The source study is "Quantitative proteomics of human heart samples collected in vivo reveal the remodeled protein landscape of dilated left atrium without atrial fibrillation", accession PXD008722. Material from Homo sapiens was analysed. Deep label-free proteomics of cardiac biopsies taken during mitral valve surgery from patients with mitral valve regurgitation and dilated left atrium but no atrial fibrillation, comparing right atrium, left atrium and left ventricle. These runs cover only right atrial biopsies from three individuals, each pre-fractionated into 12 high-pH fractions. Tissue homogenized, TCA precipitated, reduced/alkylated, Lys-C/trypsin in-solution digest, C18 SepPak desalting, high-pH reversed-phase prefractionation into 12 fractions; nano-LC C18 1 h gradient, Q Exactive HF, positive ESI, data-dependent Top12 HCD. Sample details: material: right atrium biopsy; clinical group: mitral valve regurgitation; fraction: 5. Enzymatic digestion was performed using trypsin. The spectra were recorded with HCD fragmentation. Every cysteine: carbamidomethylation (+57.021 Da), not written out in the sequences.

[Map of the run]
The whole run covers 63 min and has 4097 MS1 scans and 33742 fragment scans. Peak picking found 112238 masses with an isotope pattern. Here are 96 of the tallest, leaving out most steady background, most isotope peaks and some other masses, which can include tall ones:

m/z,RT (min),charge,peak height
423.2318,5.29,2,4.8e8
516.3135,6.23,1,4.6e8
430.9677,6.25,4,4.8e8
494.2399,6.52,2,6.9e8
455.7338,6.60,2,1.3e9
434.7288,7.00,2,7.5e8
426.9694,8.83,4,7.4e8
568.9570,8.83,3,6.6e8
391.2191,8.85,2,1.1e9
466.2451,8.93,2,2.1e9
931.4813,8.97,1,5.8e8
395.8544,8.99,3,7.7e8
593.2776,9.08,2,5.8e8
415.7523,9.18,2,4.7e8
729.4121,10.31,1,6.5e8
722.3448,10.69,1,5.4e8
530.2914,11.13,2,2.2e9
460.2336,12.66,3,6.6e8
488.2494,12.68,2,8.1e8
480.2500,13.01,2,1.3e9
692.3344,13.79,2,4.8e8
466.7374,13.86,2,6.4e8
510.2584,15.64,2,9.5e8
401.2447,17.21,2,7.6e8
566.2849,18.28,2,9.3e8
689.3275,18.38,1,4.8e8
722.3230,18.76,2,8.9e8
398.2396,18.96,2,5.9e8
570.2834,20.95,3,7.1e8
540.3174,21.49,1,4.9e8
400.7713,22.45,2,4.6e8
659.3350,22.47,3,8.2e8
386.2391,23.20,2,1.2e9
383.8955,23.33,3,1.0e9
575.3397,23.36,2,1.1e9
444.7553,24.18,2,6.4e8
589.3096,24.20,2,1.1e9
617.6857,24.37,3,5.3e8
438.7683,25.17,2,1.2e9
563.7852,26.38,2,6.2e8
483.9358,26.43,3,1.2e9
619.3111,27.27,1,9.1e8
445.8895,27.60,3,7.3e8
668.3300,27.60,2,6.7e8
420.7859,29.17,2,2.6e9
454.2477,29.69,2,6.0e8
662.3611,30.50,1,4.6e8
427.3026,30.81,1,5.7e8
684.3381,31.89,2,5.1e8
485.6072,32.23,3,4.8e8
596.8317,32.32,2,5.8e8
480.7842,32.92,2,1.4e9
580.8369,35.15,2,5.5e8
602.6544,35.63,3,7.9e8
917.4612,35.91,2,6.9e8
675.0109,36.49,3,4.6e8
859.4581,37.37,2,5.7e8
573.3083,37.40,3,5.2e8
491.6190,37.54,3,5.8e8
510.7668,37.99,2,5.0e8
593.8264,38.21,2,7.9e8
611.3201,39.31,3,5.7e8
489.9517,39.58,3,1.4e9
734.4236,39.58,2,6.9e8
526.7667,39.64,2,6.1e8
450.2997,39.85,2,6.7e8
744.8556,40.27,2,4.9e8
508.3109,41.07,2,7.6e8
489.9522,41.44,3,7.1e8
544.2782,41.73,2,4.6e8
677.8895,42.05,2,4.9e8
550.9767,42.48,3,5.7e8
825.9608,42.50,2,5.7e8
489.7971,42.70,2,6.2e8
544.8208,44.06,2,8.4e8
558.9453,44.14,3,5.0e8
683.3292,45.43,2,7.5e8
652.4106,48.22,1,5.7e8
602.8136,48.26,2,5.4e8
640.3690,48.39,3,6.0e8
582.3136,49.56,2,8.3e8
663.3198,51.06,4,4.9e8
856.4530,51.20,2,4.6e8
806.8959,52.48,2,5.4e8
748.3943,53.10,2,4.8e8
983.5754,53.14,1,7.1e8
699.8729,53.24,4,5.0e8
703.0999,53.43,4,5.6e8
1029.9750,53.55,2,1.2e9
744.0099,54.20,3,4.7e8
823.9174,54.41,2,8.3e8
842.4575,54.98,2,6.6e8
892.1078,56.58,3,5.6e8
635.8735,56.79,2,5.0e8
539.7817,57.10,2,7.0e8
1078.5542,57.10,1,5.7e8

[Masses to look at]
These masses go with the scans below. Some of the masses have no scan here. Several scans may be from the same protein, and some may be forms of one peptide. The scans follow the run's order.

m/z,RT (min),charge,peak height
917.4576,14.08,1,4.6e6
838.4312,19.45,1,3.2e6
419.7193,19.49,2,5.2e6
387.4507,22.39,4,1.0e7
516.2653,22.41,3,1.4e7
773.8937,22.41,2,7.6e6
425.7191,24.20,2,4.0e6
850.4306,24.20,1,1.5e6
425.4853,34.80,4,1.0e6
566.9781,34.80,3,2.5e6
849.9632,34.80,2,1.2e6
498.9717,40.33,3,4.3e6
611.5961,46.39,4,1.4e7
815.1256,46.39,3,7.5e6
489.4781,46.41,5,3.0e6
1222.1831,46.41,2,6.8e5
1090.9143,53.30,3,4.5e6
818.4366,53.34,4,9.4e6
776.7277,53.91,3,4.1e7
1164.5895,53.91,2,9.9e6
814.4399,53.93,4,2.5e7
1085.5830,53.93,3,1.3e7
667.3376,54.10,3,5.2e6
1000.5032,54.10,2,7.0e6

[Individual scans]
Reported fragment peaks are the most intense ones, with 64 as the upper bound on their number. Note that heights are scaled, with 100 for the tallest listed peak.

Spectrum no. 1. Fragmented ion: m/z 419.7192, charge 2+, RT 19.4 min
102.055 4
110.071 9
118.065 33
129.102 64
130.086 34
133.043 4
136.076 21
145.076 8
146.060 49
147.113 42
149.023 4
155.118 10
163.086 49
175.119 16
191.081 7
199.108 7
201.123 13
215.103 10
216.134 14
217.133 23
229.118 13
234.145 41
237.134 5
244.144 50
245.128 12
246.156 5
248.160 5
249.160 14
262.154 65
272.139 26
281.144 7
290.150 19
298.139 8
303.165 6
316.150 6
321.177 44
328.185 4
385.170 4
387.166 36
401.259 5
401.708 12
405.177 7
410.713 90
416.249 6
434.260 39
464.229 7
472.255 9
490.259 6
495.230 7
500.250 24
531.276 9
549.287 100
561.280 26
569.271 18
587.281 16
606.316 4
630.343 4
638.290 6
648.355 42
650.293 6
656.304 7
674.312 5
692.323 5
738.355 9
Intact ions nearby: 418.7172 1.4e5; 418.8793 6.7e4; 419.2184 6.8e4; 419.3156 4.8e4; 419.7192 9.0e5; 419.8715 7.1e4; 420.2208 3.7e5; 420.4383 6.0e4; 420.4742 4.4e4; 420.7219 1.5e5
Sequence: W(kyn)VDLSSK
ID confidence: 90%
Other candidates: -
Source protein: Myosin-binding protein C, cardiac-type (MYBPC3, Q14896)
Ions assigned: y1-H2O = 129.102, y1-NH3 = 130.086, y1 = 147.113, a1 = 163.086, internal LS = 201.123, internal VD = 215.103, y2-H2O = 216.134, internal DL = 229.118, y2 = 234.145, a2 = 262.154, b2-H2O = 272.139, b2 = 290.150, internal DLS-H2O = 298.139, y3-H2O = 303.165, internal DLS = 316.150, y3 = 321.177, internal VDL = 328.185, b3-H2O = 387.166, b3 = 405.177, prec-H2O^2 = 410.713, y4-H2O = 416.249, y4 = 434.260, b4-H2O = 500.250, y5-H2O = 531.276, y5 = 549.287, b5-H2O = 587.281, y6-H2O = 630.343, y6 = 648.355, b6-H2O = 674.312, b6 = 692.323

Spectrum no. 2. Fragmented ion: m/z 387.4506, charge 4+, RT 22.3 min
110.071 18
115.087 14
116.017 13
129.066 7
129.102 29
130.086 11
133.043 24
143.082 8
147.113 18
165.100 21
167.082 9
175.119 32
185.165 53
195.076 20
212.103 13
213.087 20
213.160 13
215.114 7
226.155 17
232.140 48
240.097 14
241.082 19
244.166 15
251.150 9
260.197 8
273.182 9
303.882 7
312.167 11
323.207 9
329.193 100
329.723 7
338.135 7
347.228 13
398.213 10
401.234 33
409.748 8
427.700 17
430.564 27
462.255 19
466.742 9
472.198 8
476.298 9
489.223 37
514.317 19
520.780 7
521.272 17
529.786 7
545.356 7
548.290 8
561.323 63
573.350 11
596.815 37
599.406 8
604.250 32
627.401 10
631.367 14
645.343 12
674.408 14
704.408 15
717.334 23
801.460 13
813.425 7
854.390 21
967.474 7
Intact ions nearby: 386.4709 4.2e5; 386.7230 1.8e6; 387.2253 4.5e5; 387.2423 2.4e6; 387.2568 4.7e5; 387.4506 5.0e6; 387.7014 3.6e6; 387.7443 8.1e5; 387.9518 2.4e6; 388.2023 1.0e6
Sequence: QEPPKIHLDCPGR
ID confidence: 99%
Other candidates: -
Source protein: Myosin-binding protein C, cardiac-type (MYBPC3, Q14896)
Ions assigned: H immonium = 110.071, C(cam) immonium = 133.043, y3^2 = 165.100, y1 = 175.119, y2-NH3 = 215.114, internal PK = 226.155, y2 = 232.140, b2-H2O = 240.097, b2-NH3 = 241.082, internal IH = 251.150, y3-NH3 = 312.167, internal PPK = 323.207, y3 = 329.193, b3-NH3 = 338.135, y10^3 = 398.213, y7^2 = 427.700, y11^3 = 430.564, y4-NH3 = 472.198, internal PKIH = 476.298, y4 = 489.223, b9-H2O^2 = 520.780, b9-NH3^2 = 521.272, b9^2 = 529.786, y9^2 = 548.290, internal PPKIH = 573.350, y10^2 = 596.815, y5 = 604.250, y11^2 = 645.343, internal PKIHLD = 704.408, y6 = 717.334, b7-NH3 = 813.425, y7 = 854.390, y8 = 967.474

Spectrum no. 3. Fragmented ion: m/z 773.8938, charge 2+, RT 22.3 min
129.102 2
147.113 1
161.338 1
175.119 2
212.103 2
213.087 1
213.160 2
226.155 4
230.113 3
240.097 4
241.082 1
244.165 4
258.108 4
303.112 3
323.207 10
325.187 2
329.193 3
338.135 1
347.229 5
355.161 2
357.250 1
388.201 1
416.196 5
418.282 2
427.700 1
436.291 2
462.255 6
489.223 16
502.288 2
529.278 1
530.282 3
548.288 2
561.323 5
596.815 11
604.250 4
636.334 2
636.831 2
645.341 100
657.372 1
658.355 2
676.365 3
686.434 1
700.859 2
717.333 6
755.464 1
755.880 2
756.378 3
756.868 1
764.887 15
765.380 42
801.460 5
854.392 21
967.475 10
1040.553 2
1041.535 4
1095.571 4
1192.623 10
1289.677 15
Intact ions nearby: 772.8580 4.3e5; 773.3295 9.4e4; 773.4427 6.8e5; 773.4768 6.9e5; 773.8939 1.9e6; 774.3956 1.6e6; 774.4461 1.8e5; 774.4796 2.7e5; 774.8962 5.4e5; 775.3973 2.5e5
Same neutral mass as scan 2, in a different charge state and at about the same time. The peaks in common include that scan's y5, y6, y7, y7^2, y8, y9^2, y10^2 and y11^2.
Sequence: QEPPKIHLDCPGR
ID confidence: 99%
Other candidates: -
Source protein: Myosin-binding protein C, cardiac-type (MYBPC3, Q14896)
Ions assigned: y1 = 175.119, internal PK = 226.155, a2 = 230.113, b2-H2O = 240.097, b2-NH3 = 241.082, b2 = 258.108, internal PPK = 323.207, y3 = 329.193, b3-NH3 = 338.135, b3 = 355.161, y7^2 = 427.700, internal PPKI = 436.291, y4 = 489.223, y9^2 = 548.288, y10^2 = 596.815, y5 = 604.250, y11-H2O^2 = 636.334, y11-NH3^2 = 636.831, y11^2 = 645.341, b6-NH3 = 676.365, internal PPKIHL = 686.434, y12-H2O^2 = 700.859, y6 = 717.333, prec-H2O^2 = 764.887, prec-NH3^2 = 765.380, y7 = 854.392, y8 = 967.475, b9-H2O = 1040.553, b9-NH3 = 1041.535, y9 = 1095.571, y10 = 1192.623, y11 = 1289.677

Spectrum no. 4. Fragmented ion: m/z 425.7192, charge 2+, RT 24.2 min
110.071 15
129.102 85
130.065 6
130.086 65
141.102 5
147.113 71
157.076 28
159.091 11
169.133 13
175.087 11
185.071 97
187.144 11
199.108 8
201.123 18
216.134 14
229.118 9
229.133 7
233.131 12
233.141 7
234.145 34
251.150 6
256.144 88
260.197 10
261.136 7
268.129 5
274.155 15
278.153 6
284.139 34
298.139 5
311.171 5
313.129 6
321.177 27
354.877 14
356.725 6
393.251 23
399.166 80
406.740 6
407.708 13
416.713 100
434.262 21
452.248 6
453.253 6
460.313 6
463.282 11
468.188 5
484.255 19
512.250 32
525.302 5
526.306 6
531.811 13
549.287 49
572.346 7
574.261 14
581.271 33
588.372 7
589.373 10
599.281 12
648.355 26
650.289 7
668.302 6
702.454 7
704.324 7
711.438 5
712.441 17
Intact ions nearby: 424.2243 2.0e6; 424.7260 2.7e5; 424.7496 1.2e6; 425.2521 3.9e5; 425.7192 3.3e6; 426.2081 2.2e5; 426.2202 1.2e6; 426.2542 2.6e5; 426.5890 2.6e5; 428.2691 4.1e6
Relative to scan 1, the neutral mass is about 12.00 Da heavier. The peaks in common include that scan's y1, y2, y3, y4, y5 and y6. Shifted by that mass: scan 1's b6 to 704.324.
Sequence: W(ox)VDLSSK
ID confidence: 90%
Other candidates: -
Source protein: Myosin-binding protein C, cardiac-type (MYBPC3, Q14896)
Ions assigned: y1-H2O = 129.102, y1-NH3 = 130.086, y1 = 147.113, W immonium = 159.091, a1 = 175.087, internal LS = 201.123, y2-H2O = 216.134, internal DL = 229.118, y2 = 234.145, a2 = 274.155, b2-H2O = 284.139, y3 = 321.177, b3-H2O = 399.166, prec-H2O^2 = 416.713, y4 = 434.262, b4-H2O = 512.250, y5 = 549.287, b5-H2O = 599.281, y6 = 648.355, b6 = 704.324

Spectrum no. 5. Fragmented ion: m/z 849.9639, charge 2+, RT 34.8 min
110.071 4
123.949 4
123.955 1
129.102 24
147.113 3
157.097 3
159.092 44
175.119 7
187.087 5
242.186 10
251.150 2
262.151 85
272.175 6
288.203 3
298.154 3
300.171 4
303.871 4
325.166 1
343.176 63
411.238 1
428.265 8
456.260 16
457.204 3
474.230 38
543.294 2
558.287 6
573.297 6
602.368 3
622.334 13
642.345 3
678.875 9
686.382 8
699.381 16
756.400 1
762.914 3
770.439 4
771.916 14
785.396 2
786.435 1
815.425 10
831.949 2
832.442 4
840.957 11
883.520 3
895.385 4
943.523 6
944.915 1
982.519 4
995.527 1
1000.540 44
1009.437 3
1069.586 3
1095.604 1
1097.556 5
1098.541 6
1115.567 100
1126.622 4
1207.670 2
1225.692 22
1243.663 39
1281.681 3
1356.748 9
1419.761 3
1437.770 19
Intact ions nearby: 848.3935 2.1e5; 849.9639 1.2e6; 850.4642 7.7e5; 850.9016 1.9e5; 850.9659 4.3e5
Sequence: GVWLKN(deam)GKELVPDSR
ID confidence: 99%
Other candidates: -
Source protein: Myosin-binding protein C, cardiac-type (MYBPC3, Q14896)
Ions assigned: a2 = 129.102, b2 = 157.097, W immonium = 159.092, y1 = 175.119, internal LK = 242.186, y2 = 262.151, internal WL-CO = 272.175, internal WL = 300.171, b3-H2O = 325.166, b3 = 343.176, a4 = 428.265, b4 = 456.260, y4-NH3 = 457.204, y4 = 474.230, internal WLKN(deam) = 543.294, y10^2 = 558.287, y5 = 573.297, y11^2 = 622.334, y12^2 = 678.875, y6 = 686.382, b6 = 699.381, b7 = 756.400, y13^2 = 771.916, y7 = 815.425, prec-H2O^2 = 840.957, y8 = 943.523, b9-H2O = 995.527, y9 = 1000.540, y10-H2O = 1097.556, y10-NH3 = 1098.541, y10 = 1115.567, b10 = 1126.622, b11 = 1225.692, y11 = 1243.663, y12 = 1356.748, b13-H2O = 1419.761, b13 = 1437.770

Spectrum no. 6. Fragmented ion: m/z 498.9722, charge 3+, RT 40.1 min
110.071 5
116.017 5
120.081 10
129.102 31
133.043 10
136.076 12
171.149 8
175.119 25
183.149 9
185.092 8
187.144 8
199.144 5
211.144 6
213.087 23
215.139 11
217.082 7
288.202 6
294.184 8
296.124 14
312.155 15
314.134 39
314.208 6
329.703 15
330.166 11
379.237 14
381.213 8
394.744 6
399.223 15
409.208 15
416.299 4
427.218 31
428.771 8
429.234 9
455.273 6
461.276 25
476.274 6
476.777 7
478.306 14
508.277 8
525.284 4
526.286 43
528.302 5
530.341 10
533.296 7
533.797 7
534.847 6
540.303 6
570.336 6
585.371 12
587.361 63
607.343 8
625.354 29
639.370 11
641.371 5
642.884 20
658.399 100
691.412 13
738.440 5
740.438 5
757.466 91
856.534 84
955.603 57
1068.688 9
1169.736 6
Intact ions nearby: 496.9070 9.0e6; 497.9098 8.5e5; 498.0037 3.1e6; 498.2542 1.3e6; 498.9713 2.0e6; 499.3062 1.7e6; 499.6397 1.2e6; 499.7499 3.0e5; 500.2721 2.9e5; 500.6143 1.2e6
Sequence: IPDTIVVVAGNKLR
ID confidence: 99%
Other candidates: -
Source protein: Myosin-binding protein C, cardiac-type (MYBPC3, Q14896)
Ions assigned: internal VV-CO = 171.149, y1 = 175.119, a2 = 183.149, internal PD-CO = 185.092, internal TI-CO = 187.144, internal VV = 199.144, b2 = 211.144, internal PD = 213.087, internal TI = 215.139, internal DT = 217.082, y2 = 288.202, y5^2 = 294.184, internal PDT-H2O = 296.124, internal DTI-H2O = 312.155, internal PDT = 314.134, internal TIV = 314.208, y6^2 = 329.703, internal DTI = 330.166, y7^2 = 379.237, a4 = 399.223, b4-H2O = 409.208, y3 = 416.299, b4 = 427.218, y8^2 = 428.771, internal DTIV = 429.234, y13^3 = 461.276, y9^2 = 478.306, internal PDTIV = 526.286, y4 = 530.341, y10^2 = 534.847, b5 = 540.303, y5-NH3 = 570.336, y11^2 = 585.371, y5 = 587.361, internal PDTIVV = 625.354, b6 = 639.370, y6-NH3 = 641.371, y12^2 = 642.884, y6 = 658.399, y13^2 = 691.412, b7 = 738.440, y7-NH3 = 740.438, y7 = 757.466, y8 = 856.534, y9 = 955.603, y10 = 1068.688, y11 = 1169.736

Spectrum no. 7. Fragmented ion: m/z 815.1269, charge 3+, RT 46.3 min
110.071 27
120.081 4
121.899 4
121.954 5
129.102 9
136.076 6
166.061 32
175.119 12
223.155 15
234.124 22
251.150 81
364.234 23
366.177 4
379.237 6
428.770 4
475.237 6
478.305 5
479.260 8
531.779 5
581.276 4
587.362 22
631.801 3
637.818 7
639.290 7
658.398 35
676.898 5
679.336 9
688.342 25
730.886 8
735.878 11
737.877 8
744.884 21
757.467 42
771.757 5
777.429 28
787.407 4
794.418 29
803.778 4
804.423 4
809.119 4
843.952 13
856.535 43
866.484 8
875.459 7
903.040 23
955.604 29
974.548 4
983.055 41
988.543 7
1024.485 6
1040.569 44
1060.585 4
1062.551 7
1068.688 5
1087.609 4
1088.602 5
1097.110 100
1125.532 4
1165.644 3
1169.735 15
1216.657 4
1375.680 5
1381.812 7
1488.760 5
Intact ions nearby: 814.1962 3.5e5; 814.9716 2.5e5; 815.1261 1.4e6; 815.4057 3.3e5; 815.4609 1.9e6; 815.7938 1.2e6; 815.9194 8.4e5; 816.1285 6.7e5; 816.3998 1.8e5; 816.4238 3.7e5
Against scan 6, this peptide measures about 948.46 Da heavier. Shared peaks include scan 6's y7, y7^2, y8, y8^2, y9, y9^2, y10 and y11. Moved by the same mass, divided by the ion's charge: scan 6's b4 to 1375.680 (b12 here), b5 to 1488.760 (b13 here), y13^2 to 1165.644 (y21^2 here), y13^3 to 777.429 (y21^3 here).
Sequence: IHLDCPGRIPDTIVVVAGNKLR
ID confidence: 99%
Other candidates: -
Source protein: Myosin-binding protein C, cardiac-type (MYBPC3, Q14896)
Ions assigned: H immonium = 110.071, y1 = 175.119, a2 = 223.155, b2 = 251.150, b3 = 364.234, internal HLD = 366.177, y7^2 = 379.237, y8^2 = 428.770, b8^2 = 475.237, y9^2 = 478.305, b4 = 479.260, b9^2 = 531.779, y5 = 587.362, b11^2 = 637.818, b5 = 639.290, y6 = 658.398, b12-H2O^2 = 679.336, b12^2 = 688.342, b13-H2O^2 = 735.878, b13^2 = 744.884, y7 = 757.467, y21^3 = 777.429, b14^2 = 794.418, prec-H2O^3 = 809.119, b15^2 = 843.952, y8 = 856.535, y17^2 = 903.040, y9 = 955.604, y18-NH3^2 = 974.548, y18^2 = 983.055, y19^2 = 1040.569, b9 = 1062.551, y10 = 1068.688, y20-NH3^2 = 1088.602, y20^2 = 1097.110, y21^2 = 1165.644, y11 = 1169.735, b12 = 1375.680, y13 = 1381.812, b13 = 1488.760

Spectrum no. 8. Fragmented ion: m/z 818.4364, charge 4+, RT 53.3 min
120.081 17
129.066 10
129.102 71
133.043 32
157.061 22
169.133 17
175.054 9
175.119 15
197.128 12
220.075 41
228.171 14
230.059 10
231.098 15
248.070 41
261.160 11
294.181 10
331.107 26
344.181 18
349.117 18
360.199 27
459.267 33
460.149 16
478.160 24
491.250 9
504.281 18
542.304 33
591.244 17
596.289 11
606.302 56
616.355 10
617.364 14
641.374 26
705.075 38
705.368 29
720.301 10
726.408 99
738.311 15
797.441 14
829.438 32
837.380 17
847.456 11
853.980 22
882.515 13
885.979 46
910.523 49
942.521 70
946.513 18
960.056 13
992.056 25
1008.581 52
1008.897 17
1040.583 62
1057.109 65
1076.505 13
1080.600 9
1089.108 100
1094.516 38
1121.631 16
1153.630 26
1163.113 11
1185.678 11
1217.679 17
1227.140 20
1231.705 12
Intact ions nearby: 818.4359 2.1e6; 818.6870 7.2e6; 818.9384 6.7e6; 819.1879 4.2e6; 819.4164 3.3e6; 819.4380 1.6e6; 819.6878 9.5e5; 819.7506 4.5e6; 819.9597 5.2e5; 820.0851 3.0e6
Sequence: CSTELFVKEPPVLITRPLEDQLVM(ox)VGQR
ID confidence: 99%
Other candidates: -
Source protein: Myosin-binding protein C, cardiac-type (MYBPC3, Q14896)
Ions assigned: F immonium = 120.081, a1 = 133.043, internal PV-CO = 169.133, y1 = 175.119, internal PV = 197.128, a2 = 220.075, internal VK = 228.171, b2-H2O = 230.059, internal TE = 231.098, b2 = 248.070, internal LF = 261.160, internal PPV = 294.181, b3-H2O = 331.107, internal TEL = 344.181, b3 = 349.117, y3 = 360.199, y4 = 459.267, b4-H2O = 460.149, b4 = 478.160, internal TELF = 491.250, internal FVKE = 504.281, y5-CH4SO = 542.304, b5 = 591.244, b10^2 = 596.289, y5 = 606.302, y6-CH4SO = 641.374, y6 = 705.368, b6-H2O = 720.301, y19^3 = 726.408, b6 = 738.311, y14-CH4SO^2 = 797.441, y14^2 = 829.438, b7 = 837.380, y15-CH4SO^2 = 853.980, y8-CH4SO = 882.515, y15^2 = 885.979, y16-CH4SO^2 = 910.523, y16^2 = 942.521, y8 = 946.513, y17-CH4SO^2 = 960.056, y17^2 = 992.056, y18-CH4SO^2 = 1008.581, y18^2 = 1040.583, y19-CH4SO^2 = 1057.109, b9-H2O = 1076.505, y19-NH3^2 = 1080.600, y19^2 = 1089.108, b9 = 1094.516, y20-CH4SO^2 = 1121.631, y20^2 = 1153.630, b20^2 = 1163.113, y21-CH4SO^2 = 1185.678, y21^2 = 1217.679, b21^2 = 1227.140

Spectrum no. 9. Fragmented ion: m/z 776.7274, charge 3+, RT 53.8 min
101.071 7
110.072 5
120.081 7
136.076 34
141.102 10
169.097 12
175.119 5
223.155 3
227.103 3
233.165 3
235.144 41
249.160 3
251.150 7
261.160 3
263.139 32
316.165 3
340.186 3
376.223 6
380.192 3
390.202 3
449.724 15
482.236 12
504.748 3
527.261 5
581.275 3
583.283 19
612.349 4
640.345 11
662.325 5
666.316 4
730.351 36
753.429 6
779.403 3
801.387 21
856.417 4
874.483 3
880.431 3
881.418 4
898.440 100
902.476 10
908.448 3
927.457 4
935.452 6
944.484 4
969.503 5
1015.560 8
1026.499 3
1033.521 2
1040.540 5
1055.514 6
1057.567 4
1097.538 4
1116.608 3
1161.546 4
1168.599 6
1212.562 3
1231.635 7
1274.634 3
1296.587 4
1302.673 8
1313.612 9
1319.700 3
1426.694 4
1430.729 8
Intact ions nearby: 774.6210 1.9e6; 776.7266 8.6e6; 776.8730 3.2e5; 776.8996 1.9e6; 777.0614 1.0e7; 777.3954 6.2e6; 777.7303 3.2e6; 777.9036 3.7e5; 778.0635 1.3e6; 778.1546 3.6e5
Sequence: VYLFELHITDAQPAFTGSYR
ID confidence: 99%
Other candidates: -
Source protein: Myosin-binding protein C, cardiac-type (MYBPC3, Q14896)
Ions assigned: Q immonium = 101.071, H immonium = 110.072, F immonium = 120.081, Y immonium = 136.076, internal PA-CO = 141.102, internal PA = 169.097, y1 = 175.119, internal LH-CO = 223.155, internal LF-CO = 233.165, a2 = 235.144, internal LH = 251.150, internal LF = 261.160, b2 = 263.139, internal PAF = 316.165, b3 = 376.223, internal ELH = 380.192, internal LFE = 390.202, y8^2 = 449.724, y4 = 482.236, y9-H2O^2 = 504.748, internal FELH = 527.261, y5 = 583.283, y6 = 730.351, y7 = 801.387, a7 = 874.483, y8-H2O = 880.431, y8-NH3 = 881.418, y8 = 898.440, b7 = 902.476, b8 = 1015.560, y9 = 1026.499, y18^2 = 1033.521, y10 = 1097.538, b9 = 1116.608, y11 = 1212.562, b10 = 1231.635, y12-NH3 = 1296.587, b11 = 1302.673, y12 = 1313.612, y13 = 1426.694, b12 = 1430.729

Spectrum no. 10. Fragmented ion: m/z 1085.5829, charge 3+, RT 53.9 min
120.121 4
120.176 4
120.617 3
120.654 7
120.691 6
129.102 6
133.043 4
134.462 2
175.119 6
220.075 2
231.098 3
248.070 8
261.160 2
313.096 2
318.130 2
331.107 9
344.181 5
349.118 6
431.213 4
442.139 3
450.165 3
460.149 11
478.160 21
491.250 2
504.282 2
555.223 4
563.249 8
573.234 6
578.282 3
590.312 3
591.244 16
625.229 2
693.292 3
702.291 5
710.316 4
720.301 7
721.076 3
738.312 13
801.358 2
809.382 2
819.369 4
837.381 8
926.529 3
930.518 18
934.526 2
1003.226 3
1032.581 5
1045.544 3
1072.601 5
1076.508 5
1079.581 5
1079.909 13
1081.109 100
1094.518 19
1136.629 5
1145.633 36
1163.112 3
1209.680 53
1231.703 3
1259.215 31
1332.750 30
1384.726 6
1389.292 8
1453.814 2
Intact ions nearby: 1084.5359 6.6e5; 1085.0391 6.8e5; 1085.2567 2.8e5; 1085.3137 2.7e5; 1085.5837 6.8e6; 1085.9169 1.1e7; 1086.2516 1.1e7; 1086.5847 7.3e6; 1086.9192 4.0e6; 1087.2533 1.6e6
Relative to scan 8, this peptide measures about 15.99 Da lighter. Recurring here: that scan's b3, b4, b5, b6, b7, b9, b20^2 and y1. Shifted by that mass, divided by the ion's charge: scan 8's y5 to 590.312, y8 to 930.518, y16^2 to 934.526, y18^2 to 1032.581, y19^2 to 1081.109.
Sequence: CSTELFVKEPPVLITRPLEDQLVMVGQR
ID confidence: 99%
Other candidates: -
Source protein: Myosin-binding protein C, cardiac-type (MYBPC3, Q14896)
Ions assigned: a1 = 133.043, y1 = 175.119, a2 = 220.075, internal TE = 231.098, b2 = 248.070, internal LF = 261.160, internal STE = 318.130, b3-H2O = 331.107, internal TEL = 344.181, b3 = 349.118, internal STEL = 431.213, a4 = 450.165, b4-H2O = 460.149, b4 = 478.160, internal TELF = 491.250, internal FVKE = 504.282, a5 = 563.249, b5-H2O = 573.234, y5 = 590.312, b5 = 591.244, a6 = 710.316, b6-H2O = 720.301, b6 = 738.312, a7 = 809.382, b7-H2O = 819.369, b7 = 837.381, y8 = 930.518, y16^2 = 934.526, y26^3 = 1003.226, y18^2 = 1032.581, y9 = 1045.544, y19-NH3^2 = 1072.601, b9-H2O = 1076.508, prec-H2O^3 = 1079.581, prec-NH3^3 = 1079.909, y19^2 = 1081.109, b9 = 1094.518, y20-H2O^2 = 1136.629, y20^2 = 1145.633, b20^2 = 1163.112, y21^2 = 1209.680, y22^2 = 1259.215, y23^2 = 1332.750, y12 = 1384.726, y24^2 = 1389.292, y25^2 = 1453.814

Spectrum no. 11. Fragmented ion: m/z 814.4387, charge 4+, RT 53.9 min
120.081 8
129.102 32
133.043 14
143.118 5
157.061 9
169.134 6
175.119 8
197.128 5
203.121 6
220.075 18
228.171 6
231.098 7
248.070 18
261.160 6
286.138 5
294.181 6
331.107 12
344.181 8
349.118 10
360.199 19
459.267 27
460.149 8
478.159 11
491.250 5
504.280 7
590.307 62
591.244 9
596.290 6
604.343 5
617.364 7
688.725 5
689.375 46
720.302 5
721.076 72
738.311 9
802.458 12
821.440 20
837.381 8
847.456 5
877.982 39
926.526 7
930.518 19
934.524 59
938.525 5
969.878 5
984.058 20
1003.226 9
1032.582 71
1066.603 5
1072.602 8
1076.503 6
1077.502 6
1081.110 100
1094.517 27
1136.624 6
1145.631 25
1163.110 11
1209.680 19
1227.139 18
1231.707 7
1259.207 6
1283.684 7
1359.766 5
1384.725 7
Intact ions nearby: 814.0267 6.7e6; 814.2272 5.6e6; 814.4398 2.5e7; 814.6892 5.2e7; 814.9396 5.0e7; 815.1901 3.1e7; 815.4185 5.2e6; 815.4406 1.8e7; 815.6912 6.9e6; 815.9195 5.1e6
The same neutral mass as scan 10, at another charge and at about the same time. Shared peaks include that scan's y12, y16^2, y18^2, y19^2, y20^2, y21^2, y22^2 and y26^3.
Sequence: CSTELFVKEPPVLITRPLEDQLVMVGQR
ID confidence: 99%
Other candidates: -
Source protein: Myosin-binding protein C, cardiac-type (MYBPC3, Q14896)
Ions assigned: F immonium = 120.081, a1 = 133.043, internal PV-CO = 169.134, y1 = 175.119, internal PV = 197.128, a2 = 220.075, internal VK = 228.171, internal TE = 231.098, b2 = 248.070, internal LF = 261.160, internal PPV = 294.181, b3-H2O = 331.107, internal TEL = 344.181, b3 = 349.118, y3 = 360.199, y4 = 459.267, b4-H2O = 460.149, b4 = 478.159, internal TELF = 491.250, internal FVKE = 504.280, y5 = 590.307, b5 = 591.244, b10^2 = 596.290, y18^3 = 688.725, y6 = 689.375, b6-H2O = 720.302, y19^3 = 721.076, b6 = 738.311, y7 = 802.458, y14^2 = 821.440, b7 = 837.381, y15^2 = 877.982, y24^3 = 926.526, y8 = 930.518, y16^2 = 934.524, y17^2 = 984.058, y26^3 = 1003.226, y18^2 = 1032.582, y19-NH3^2 = 1072.602, b9-H2O = 1076.503, b9-H2O 13C = 1077.502, y19^2 = 1081.110, b9 = 1094.517, y20-H2O^2 = 1136.624, y20^2 = 1145.631, b20^2 = 1163.110, y21^2 = 1209.680, b21^2 = 1227.139, y22^2 = 1259.207, b22^2 = 1283.684, y12 = 1384.725

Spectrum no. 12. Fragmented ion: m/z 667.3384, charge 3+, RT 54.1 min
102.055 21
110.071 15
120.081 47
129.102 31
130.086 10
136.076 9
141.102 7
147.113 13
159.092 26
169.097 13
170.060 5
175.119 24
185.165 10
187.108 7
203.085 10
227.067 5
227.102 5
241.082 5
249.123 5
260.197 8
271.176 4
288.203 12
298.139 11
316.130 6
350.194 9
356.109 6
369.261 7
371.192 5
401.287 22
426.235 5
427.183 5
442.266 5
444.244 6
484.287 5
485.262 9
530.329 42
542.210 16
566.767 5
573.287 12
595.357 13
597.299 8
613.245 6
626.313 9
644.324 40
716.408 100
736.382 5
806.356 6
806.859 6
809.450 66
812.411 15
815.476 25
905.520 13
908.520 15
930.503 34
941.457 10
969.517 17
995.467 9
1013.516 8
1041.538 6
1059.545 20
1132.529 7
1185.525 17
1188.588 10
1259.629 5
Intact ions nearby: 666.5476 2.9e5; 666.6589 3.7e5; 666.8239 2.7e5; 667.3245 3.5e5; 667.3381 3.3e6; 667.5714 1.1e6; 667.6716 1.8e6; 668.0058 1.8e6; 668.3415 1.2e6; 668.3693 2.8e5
Sequence: DSKLEAPAEEDVWEILR
ID confidence: 99%
Other candidates: -
Source protein: Myosin-binding protein C, cardiac-type (MYBPC3, Q14896)
Ions assigned: E immonium = 102.055, internal AP-CO = 141.102, W immonium = 159.092, internal AP = 169.097, y1 = 175.119, y2-NH3 = 271.176, y2 = 288.203, internal EAP = 298.139, internal WE = 316.130, y5-NH3^2 = 350.194, b7^2 = 371.192, y3 = 401.287, b4-H2O = 426.235, internal PAEE = 427.183, internal KLEA = 442.266, b4 = 444.244, y4 = 530.329, internal PAEED = 542.210, b5 = 573.287, b6-H2O = 626.313, b6 = 644.324, y5 = 716.408, b8 = 812.411, y6 = 815.476, y7 = 930.503, b9 = 941.457, y8-H2O = 1041.538, y8 = 1059.545, b11 = 1185.525, y9 = 1188.588, y10 = 1259.629

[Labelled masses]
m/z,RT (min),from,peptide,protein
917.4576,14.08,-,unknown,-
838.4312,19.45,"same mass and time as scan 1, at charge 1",W(kyn)VDLSSK,MYBPC3
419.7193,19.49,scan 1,W(kyn)VDLSSK,MYBPC3
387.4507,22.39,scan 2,QEPPKIHLDCPGR,MYBPC3
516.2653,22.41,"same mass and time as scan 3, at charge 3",QEPPKIHLDCPGR,MYBPC3
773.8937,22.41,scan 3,QEPPKIHLDCPGR,MYBPC3
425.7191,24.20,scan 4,W(ox)VDLSSK,MYBPC3
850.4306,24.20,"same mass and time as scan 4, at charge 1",W(ox)VDLSSK,MYBPC3
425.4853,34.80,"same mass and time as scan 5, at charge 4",GVWLKN(deam)GKELVPDSR,MYBPC3
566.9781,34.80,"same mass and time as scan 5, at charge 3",GVWLKN(deam)GKELVPDSR,MYBPC3
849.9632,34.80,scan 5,GVWLKN(deam)GKELVPDSR,MYBPC3
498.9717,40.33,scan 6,IPDTIVVVAGNKLR,MYBPC3
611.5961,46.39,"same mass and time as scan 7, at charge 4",IHLDCPGRIPDTIVVVAGNKLR,MYBPC3
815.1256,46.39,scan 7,IHLDCPGRIPDTIVVVAGNKLR,MYBPC3
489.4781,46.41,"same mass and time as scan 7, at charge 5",IHLDCPGRIPDTIVVVAGNKLR,MYBPC3
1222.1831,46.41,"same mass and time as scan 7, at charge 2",IHLDCPGRIPDTIVVVAGNKLR,MYBPC3
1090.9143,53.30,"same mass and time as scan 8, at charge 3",CSTELFVKEPPVLITRPLEDQLVM(ox)VGQR,MYBPC3
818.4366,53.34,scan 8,CSTELFVKEPPVLITRPLEDQLVM(ox)VGQR,MYBPC3
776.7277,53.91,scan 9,VYLFELHITDAQPAFTGSYR,MYBPC3
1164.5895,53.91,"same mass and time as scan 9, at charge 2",VYLFELHITDAQPAFTGSYR,MYBPC3
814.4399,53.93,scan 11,CSTELFVKEPPVLITRPLEDQLVMVGQR,MYBPC3
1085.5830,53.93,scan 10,CSTELFVKEPPVLITRPLEDQLVMVGQR,MYBPC3
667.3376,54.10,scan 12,DSKLEAPAEEDVWEILR,MYBPC3
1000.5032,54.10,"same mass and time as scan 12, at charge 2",DSKLEAPAEEDVWEILR,MYBPC3

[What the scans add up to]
- Scans 1, 2, 3, 4, 5, 6, 7, 8, 9, 10, 11 and 12: 8 peptides of Myosin-binding protein C, cardiac-type (MYBPC3, Q14896). These scans cover residues 196-202, 219-238, 310-326, 443-470, 575-589 and 642-668 of its 1274 residues.